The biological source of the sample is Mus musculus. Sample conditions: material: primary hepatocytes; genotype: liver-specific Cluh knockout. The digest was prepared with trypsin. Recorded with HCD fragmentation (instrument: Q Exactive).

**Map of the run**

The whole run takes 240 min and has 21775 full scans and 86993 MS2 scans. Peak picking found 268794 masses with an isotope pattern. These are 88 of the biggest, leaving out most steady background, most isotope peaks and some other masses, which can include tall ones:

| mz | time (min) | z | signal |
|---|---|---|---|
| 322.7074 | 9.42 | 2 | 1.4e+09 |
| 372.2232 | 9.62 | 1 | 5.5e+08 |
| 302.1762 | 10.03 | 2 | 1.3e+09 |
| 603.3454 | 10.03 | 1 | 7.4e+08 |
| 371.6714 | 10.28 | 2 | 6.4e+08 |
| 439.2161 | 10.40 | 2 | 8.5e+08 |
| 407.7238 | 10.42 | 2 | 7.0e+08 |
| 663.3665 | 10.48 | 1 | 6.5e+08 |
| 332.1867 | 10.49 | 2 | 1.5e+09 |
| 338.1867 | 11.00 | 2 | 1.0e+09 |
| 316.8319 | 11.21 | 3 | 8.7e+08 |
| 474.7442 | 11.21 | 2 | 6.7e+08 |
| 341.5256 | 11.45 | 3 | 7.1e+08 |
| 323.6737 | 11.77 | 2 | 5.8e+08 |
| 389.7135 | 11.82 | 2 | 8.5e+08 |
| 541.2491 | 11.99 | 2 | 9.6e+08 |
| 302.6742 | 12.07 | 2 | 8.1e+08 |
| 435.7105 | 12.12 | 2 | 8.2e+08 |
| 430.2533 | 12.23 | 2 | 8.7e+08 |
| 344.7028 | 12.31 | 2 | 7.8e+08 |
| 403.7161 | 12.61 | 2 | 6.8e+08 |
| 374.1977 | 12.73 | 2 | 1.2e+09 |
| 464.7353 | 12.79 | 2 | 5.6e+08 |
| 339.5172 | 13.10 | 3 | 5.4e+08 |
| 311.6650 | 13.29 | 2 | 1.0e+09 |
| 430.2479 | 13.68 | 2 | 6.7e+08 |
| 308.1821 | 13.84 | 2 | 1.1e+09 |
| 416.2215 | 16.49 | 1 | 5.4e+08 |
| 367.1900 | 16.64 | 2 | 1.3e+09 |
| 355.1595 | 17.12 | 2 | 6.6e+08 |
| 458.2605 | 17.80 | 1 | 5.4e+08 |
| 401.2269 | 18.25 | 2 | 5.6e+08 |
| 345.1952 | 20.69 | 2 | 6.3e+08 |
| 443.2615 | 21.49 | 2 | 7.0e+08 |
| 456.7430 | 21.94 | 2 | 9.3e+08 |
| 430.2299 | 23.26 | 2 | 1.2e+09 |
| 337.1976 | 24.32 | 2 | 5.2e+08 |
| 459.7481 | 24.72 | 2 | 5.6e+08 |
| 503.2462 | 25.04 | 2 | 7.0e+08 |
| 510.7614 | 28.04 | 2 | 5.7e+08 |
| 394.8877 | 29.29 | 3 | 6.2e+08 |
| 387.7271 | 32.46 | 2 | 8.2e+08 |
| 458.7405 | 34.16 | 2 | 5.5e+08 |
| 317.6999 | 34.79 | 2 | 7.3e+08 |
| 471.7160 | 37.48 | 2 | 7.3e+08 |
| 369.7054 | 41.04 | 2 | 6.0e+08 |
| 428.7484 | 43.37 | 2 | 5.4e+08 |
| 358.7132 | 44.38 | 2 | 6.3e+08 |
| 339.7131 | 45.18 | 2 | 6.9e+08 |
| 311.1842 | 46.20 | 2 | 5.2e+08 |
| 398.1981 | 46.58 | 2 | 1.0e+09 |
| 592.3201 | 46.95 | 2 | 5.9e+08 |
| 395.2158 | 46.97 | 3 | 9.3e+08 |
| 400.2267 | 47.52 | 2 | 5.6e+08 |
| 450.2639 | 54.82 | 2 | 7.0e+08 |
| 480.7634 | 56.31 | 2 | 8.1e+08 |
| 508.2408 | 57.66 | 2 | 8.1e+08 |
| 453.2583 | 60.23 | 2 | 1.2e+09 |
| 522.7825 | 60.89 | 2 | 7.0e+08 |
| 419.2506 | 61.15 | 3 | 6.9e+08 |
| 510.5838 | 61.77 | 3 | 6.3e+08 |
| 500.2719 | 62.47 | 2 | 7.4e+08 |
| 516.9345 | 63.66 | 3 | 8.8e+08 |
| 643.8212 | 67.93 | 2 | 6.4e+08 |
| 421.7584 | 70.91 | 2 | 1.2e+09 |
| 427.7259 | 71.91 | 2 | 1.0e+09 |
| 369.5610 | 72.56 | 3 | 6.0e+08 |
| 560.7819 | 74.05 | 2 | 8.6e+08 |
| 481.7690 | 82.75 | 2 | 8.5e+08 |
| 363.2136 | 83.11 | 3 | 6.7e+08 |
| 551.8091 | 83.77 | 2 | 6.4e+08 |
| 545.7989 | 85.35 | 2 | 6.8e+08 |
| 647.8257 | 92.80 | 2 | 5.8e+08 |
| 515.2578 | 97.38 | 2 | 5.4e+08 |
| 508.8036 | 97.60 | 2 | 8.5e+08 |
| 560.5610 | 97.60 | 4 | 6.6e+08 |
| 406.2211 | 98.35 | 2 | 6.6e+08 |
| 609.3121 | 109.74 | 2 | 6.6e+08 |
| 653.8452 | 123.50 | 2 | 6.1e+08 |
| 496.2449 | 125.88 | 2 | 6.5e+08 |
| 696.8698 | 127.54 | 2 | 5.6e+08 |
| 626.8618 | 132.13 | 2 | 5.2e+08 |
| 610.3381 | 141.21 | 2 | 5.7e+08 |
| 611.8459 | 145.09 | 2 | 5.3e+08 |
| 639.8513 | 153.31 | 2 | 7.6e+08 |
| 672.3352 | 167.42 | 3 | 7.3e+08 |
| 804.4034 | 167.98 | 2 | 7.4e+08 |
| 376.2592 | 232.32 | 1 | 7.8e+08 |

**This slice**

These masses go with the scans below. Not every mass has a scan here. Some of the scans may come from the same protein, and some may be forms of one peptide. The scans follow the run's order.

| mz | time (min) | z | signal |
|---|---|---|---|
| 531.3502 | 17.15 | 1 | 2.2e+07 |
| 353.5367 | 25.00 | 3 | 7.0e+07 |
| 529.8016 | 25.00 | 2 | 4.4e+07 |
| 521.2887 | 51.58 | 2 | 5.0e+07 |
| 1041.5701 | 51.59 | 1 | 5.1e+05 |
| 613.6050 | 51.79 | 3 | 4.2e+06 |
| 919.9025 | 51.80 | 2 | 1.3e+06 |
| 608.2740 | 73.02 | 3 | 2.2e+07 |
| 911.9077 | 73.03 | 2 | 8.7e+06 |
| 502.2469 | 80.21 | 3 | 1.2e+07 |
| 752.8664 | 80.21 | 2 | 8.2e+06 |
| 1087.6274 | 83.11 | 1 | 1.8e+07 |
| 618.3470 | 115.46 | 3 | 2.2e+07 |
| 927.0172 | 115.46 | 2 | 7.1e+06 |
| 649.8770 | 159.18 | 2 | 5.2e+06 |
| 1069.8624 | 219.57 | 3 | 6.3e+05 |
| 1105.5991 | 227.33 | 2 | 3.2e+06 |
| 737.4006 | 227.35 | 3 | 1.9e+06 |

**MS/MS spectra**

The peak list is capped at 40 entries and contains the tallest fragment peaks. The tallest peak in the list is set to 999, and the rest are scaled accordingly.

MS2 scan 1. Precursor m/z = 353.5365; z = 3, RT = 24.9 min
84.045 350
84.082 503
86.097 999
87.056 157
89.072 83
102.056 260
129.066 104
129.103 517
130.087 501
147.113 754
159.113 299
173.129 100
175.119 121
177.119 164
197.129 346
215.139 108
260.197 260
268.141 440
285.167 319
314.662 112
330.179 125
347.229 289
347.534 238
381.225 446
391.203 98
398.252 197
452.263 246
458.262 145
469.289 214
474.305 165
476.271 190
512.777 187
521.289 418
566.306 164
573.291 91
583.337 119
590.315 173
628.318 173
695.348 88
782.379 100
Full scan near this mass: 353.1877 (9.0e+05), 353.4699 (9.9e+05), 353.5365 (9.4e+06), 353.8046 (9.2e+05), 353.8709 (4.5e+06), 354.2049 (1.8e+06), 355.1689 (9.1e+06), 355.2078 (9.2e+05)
Shortlist: {"QRIANESLK": "almost certain"}
Ions assigned:
147.11 → y1
260.20 → y2
347.23 → y3
476.27 → y4
590.32 → y5
285.17 → b2
398.25 → b3
469.29 → b4
583.34 → b5
129.10 → y1-H2O
130.09 → y1-NH3
458.26 → y4-H2O
573.29 → y5-NH3
268.14 → b2-NH3
381.23 → b3-NH3
452.26 → b4-NH3
566.31 → b5-NH3
695.35 → b6-NH3
782.38 → b7-NH3
391.20 → b7-H2O^2+
347.53 → p-H2O^3+
84.05 → imm E-H2O
84.08 → imm K-NH3
86.10 → imm L/I
87.06 → imm N
102.06 → imm E

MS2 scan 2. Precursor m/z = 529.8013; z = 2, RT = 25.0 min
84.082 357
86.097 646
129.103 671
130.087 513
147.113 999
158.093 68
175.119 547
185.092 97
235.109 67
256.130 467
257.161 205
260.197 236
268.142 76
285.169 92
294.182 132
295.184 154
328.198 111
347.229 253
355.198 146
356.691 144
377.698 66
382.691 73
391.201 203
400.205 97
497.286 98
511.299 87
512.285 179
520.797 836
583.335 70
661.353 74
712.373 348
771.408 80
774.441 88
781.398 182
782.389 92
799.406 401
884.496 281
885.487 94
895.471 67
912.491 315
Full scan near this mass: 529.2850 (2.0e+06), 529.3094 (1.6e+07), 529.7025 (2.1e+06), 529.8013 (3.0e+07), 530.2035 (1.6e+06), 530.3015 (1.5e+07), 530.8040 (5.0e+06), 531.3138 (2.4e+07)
Same neutral mass as scan 1, in a different charge state and at about the same time. The peaks in common include scan 1's b2, b5, y1, y2 and y3.
Shortlist: {"QRIANESLK": "almost certain"}
Ions assigned:
147.11 → y1
260.20 → y2
347.23 → y3
661.35 → y6
774.44 → y7
285.17 → b2
583.34 → b5
712.37 → b6
356.69 → b6^2+
799.41 → b7
400.21 → b7^2+
912.49 → b8
129.10 → y1-H2O
130.09 → y1-NH3
268.14 → b2-NH3
781.40 → b7-H2O
391.20 → b7-H2O^2+
895.47 → b8-NH3
771.41 → a7
884.50 → a8
520.80 → p-H2O^2+
84.08 → imm K-NH3
86.10 → imm L/I

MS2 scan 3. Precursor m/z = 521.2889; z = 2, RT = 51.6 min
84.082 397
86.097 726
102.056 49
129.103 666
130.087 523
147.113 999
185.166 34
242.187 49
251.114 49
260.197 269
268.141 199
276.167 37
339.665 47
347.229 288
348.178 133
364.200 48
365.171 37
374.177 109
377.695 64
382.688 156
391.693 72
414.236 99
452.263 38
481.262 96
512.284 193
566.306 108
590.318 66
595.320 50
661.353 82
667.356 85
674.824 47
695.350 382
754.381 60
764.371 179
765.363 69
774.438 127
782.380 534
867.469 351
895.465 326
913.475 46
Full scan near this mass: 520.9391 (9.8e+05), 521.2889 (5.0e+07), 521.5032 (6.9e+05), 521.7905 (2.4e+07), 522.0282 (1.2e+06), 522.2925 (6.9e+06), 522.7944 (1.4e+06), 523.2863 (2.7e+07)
Compared with scan 1, the neutral mass is about 17.02 Da lighter. Recurring here: that scan's y1, y2, y3 and y5. Shifted by that mass: scan 1's b2 to 268.14, b4 to 452.26, b5 to 566.31.
Shortlist: {"(pyro)-QRIANESLK": "almost certain"}
Ions assigned:
147.11 → y1
260.20 → y2
347.23 → y3
590.32 → y5
661.35 → y6
774.44 → y7
268.14 → b2
452.26 → b4
566.31 → b5
695.35 → b6
348.18 → b6^2+
782.38 → b7
391.69 → b7^2+
895.47 → b8
129.10 → y1-H2O
130.09 → y1-NH3
242.19 → y2-H2O
251.11 → b2-NH3
364.20 → b3-NH3
339.67 → b6-NH3^2+
764.37 → b7-H2O
382.69 → b7-H2O^2+
667.36 → a6
754.38 → a7
867.47 → a8
512.28 → p-H2O^2+
84.08 → imm K-NH3
86.10 → imm L/I
102.06 → imm E

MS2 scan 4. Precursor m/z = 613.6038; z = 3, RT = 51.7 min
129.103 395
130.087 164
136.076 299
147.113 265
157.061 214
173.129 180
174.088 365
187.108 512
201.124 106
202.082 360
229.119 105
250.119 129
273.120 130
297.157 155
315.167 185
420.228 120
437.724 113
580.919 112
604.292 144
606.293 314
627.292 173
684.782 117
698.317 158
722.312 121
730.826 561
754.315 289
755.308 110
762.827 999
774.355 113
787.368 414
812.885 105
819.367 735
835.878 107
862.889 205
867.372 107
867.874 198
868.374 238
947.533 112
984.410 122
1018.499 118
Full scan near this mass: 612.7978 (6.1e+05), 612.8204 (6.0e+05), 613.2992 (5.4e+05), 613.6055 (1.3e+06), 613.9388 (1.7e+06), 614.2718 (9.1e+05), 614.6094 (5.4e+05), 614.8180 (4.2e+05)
Shortlist: {"NSLGVRDDDNM(ox)GEC(cam)LK": "almost certain"}
Ions assigned:
147.11 → y1
420.23 → y3
606.29 → y5
867.37 → y7
684.78 → y11^2+
762.83 → y13^2+
819.37 → y14^2+
862.89 → y15^2+
202.08 → b2
315.17 → b3
129.10 → y1-H2O
130.09 → y1-NH3
730.83 → y13-CH4SO^2+
754.32 → y13-NH3^2+
787.37 → y14-CH4SO^2+
297.16 → b3-H2O
174.09 → a2
173.13 → int(SL-CO)
201.12 → int(SL)

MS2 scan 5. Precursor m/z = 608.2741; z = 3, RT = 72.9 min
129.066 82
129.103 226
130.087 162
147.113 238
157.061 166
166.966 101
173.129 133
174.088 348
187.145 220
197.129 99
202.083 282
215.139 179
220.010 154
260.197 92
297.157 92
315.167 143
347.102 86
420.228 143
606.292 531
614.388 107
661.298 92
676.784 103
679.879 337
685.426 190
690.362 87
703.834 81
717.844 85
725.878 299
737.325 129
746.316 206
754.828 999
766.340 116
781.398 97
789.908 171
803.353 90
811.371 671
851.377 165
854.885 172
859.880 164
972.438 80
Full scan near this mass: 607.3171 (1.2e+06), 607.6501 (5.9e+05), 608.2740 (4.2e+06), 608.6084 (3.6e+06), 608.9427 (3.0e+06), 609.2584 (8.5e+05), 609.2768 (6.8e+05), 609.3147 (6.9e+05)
Compared with scan 4, this peptide measures about 15.99 Da lighter. The peaks in common include scan 4's b2, b3, y1, y3 and y5. Shifted by that mass, divided by the ion's charge: that scan's y7 to 851.38, y11^2+ to 676.78, y13^2+ to 754.83, y14^2+ to 811.37, y15^2+ to 854.89.
Shortlist: {"NSLGVRDDDNMGEC(cam)LK": "almost certain"}
Ions assigned:
147.11 → y1
260.20 → y2
420.23 → y3
606.29 → y5
851.38 → y7
676.78 → y11^2+
754.83 → y13^2+
811.37 → y14^2+
854.89 → y15^2+
202.08 → b2
315.17 → b3
972.44 → b9
129.10 → y1-H2O
130.09 → y1-NH3
746.32 → y13-NH3^2+
297.16 → b3-H2O
174.09 → a2
347.10 → int(GEC(cam))

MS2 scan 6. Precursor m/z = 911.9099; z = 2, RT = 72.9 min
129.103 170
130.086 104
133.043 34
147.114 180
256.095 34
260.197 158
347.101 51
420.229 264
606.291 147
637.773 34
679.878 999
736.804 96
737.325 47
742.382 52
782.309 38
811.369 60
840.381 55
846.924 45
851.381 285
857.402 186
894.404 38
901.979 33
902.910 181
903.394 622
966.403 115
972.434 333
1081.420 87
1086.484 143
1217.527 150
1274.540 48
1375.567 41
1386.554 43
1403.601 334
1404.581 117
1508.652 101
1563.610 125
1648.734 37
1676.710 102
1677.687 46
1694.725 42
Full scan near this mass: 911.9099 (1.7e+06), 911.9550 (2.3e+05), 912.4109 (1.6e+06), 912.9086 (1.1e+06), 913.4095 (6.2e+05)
Same neutral mass as scan 5, in a different charge state and at about the same time. The peaks in common include scan 5's b9, y1, y2, y3, y5, y7 and y14^2+.
Shortlist: {"NSLGVRDDDNMGEC(cam)LK": "almost certain"}
Ions assigned:
147.11 → y1
260.20 → y2
420.23 → y3
606.29 → y5
737.33 → y6
851.38 → y7
966.40 → y8
1081.42 → y9
1508.65 → y13
811.37 → y14^2+
742.38 → b7
857.40 → b8
972.43 → b9
1086.48 → b10
1217.53 → b11
1274.54 → b12
637.77 → b12^2+
1403.60 → b13
1563.61 → b14
782.31 → b14^2+
1676.71 → b15
129.10 → y1-H2O
130.09 → y1-NH3
840.38 → b8-NH3
1386.55 → b13-NH3
902.91 → p-H2O^2+
903.39 → p-NH3^2+
347.10 → int(GEC(cam))
133.04 → imm C(cam)

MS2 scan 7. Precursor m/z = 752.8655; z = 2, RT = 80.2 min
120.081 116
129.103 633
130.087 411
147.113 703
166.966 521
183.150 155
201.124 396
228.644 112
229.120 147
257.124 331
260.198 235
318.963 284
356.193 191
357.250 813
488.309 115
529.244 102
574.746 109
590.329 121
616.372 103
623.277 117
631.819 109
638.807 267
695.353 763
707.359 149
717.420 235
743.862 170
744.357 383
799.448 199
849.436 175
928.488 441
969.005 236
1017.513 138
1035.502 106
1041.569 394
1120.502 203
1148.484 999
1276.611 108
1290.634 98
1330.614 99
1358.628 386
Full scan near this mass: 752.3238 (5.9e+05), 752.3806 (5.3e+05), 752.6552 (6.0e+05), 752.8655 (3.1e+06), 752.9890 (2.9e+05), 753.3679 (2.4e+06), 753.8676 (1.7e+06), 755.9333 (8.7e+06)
Shortlist: {"DLSNIRC(cam)C(cam)EPLK": "highly likely"}
Ions assigned:
147.11 → y1
260.20 → y2
357.25 → y3
1276.61 → y10
638.81 → y10^2+
695.35 → y11^2+
229.12 → b2
1148.48 → b9
574.75 → b9^2+
623.28 → b10^2+
1358.63 → b11
129.10 → y1-H2O
130.09 → y1-NH3
201.12 → a2
743.86 → p-H2O^2+
744.36 → p-NH3^2+

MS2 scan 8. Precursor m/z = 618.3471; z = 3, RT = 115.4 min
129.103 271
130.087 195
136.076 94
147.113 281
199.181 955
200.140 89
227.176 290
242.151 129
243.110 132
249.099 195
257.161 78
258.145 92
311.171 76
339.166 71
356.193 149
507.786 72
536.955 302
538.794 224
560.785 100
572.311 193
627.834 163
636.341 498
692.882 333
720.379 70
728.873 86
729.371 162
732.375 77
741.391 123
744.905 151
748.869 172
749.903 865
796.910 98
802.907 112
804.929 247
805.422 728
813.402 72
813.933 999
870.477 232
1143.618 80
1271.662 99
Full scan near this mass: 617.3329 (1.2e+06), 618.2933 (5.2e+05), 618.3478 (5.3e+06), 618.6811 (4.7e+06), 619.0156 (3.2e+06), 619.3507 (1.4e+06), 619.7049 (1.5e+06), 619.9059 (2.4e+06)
Shortlist: {"LLQNIQENIRENLQK": "almost certain"}
Ions assigned:
147.11 → y1
507.79 → y8^2+
1143.62 → y9
572.31 → y9^2+
1271.66 → y10
636.34 → y10^2+
692.88 → y11^2+
749.90 → y12^2+
813.93 → y13^2+
870.48 → y14^2+
227.18 → b2
129.10 → y1-H2O
130.09 → y1-NH3
257.16 → y2-H2O
258.15 → y2-NH3
741.39 → y12-NH3^2+
804.93 → y13-H2O^2+
805.42 → y13-NH3^2+
199.18 → a2
242.15 → int(LQ)
243.11 → int(QN)
356.19 → int(LQN)

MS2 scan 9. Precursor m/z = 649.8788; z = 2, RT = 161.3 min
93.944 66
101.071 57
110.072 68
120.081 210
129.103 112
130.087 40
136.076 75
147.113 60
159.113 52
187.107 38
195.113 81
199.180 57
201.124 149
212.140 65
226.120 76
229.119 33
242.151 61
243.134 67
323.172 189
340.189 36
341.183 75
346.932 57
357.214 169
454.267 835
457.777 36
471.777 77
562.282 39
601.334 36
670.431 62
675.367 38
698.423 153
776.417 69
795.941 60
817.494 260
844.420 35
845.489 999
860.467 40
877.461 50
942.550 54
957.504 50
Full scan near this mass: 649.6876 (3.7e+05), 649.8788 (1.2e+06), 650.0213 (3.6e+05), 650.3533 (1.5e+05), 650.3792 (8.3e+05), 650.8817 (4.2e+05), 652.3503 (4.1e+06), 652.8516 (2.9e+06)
Shortlist: {"ILRDSIFPPQI": "highly likely"}
Ions assigned:
357.21 → y3
454.27 → y4
601.33 → y5
698.42 → b6
845.49 → b7
942.55 → b8
471.78 → b8^2+
242.15 → y2-H2O
243.13 → y2-NH3
340.19 → y3-NH3
199.18 → a2
817.49 → a7
195.11 → int(PP)
201.12 → int(SI)
226.12 → int(PQ)
323.17 → int(PPQ)
101.07 → imm Q
120.08 → imm F
Probable co-eluting peptide: DLQTTRELLTTLQEASK (3+, m/z 649.69): y1 147.11, b2 229.12, y5 562.28, y6 675.37, y7 776.42, b7 844.42, y8 877.46, b8 957.50

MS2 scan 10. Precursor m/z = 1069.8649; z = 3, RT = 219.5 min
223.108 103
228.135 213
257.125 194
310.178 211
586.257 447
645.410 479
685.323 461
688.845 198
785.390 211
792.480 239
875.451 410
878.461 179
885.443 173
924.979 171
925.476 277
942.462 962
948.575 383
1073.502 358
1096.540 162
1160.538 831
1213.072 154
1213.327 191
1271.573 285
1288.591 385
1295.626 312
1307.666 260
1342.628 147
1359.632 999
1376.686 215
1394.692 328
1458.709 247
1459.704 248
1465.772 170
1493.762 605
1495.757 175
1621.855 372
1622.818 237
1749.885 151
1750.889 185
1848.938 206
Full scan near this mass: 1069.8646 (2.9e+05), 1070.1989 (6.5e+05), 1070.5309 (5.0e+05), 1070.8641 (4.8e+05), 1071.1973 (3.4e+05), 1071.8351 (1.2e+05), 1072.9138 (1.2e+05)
Shortlist: {"VYRLIFGVDDESVQQVAQSMGTVVM(ox)EYK": "almost certain"}
Ions assigned:
310.18 → y2
586.26 → y4
685.32 → y5
885.44 → y7
942.46 → y8
1073.50 → y9
1160.54 → y10
1288.59 → y11
1359.63 → y12
1458.71 → y13
645.41 → b5
792.48 → b6
948.58 → b8
1307.67 → b11
1394.69 → b12
1493.76 → b13
1749.89 → b15
875.45 → b15^2+
1848.94 → b16
924.98 → b16^2+
878.46 → y8-CH4SO
1096.54 → y10-CH4SO
1271.57 → y11-NH3
1295.63 → y12-CH4SO
1376.69 → b12-H2O
688.85 → b12-H2O^2+
1465.77 → a13
228.14 → int(VQ)
257.13 → int(QQ)
925.48 → b16^2+ iso1
1459.70 → y13 iso1
1750.89 → b15 iso1

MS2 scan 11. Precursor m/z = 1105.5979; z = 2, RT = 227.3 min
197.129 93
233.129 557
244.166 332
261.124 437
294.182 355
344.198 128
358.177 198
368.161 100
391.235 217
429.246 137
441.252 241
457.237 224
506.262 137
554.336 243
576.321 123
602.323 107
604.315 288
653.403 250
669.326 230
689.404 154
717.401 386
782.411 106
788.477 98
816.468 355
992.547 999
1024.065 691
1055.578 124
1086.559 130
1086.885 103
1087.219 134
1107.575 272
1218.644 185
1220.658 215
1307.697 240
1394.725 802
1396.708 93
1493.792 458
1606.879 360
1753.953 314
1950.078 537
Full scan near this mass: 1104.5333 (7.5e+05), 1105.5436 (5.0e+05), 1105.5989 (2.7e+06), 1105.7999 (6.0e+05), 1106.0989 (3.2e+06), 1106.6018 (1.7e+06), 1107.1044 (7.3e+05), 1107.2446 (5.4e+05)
Shortlist: {"YPPVFLVSSLDPLLYDFPK": "almost certain"}
Ions assigned:
244.17 → y2
391.24 → y3
506.26 → y4
669.33 → y5
782.41 → y6
992.55 → y8
1107.58 → y9
1220.66 → y10
1307.70 → y11
1394.73 → y12
1493.79 → y13
1606.88 → y14
1753.95 → y15
1950.08 → y17
1024.07 → y18^2+
261.12 → b2
358.18 → b3
604.32 → b5
717.40 → b6
816.47 → b7
1218.64 → b11
602.32 → y10-NH3^2+
233.13 → a2
576.32 → a5
689.40 → a6
788.48 → a7
197.13 → int(PV)
294.18 → int(PPV)
344.20 → int(PVF)
441.25 → int(PPVF)
554.34 → int(PPVFL)
653.40 → int(PPVFLV)

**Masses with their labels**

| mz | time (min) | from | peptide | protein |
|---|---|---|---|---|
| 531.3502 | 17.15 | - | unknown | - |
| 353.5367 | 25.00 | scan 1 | QRIANESLK | Irgm1 |
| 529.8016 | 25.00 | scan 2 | QRIANESLK | Irgm1 |
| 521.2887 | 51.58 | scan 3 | (pyro)-QRIANESLK | Irgm1 |
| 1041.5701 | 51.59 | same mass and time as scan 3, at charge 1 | (pyro)-QRIANESLK | Irgm1 |
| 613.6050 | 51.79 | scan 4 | NSLGVRDDDNM(ox)GEC(cam)LK | Irgm1 |
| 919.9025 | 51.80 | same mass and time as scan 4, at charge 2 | NSLGVRDDDNM(ox)GEC(cam)LK | Irgm1 |
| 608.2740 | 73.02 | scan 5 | NSLGVRDDDNMGEC(cam)LK | Irgm1 |
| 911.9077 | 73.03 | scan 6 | NSLGVRDDDNMGEC(cam)LK | Irgm1 |
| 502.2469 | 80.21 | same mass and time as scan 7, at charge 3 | DLSNIRC(cam)C(cam)EPLK | Irgm1 |
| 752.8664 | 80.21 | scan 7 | DLSNIRC(cam)C(cam)EPLK | Irgm1 |
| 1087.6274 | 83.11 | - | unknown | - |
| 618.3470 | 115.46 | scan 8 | LLQNIQENIRENLQK | Irgm1 |
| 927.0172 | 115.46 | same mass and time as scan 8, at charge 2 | LLQNIQENIRENLQK | Irgm1 |
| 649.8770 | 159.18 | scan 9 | ILRDSIFPPQI | Irgm1 |
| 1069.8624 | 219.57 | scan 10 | VYRLIFGVDDESVQQVAQSMGTVVM(ox)EYK | Irgm1 |
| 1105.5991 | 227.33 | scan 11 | YPPVFLVSSLDPLLYDFPK | Irgm1 |
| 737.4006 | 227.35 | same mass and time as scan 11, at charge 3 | YPPVFLVSSLDPLLYDFPK | Irgm1 |

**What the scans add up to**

- Scans 1, 2, 3, 4, 5, 6, 7, 8, 9, 10 and 11: 7 peptides of Immunity-related GTPase family M protein 1 (Irgm1, Q60766). These scans cover residues 206-220, 225-243, 251-262, 281-333 and 399-409 of its 409 residues.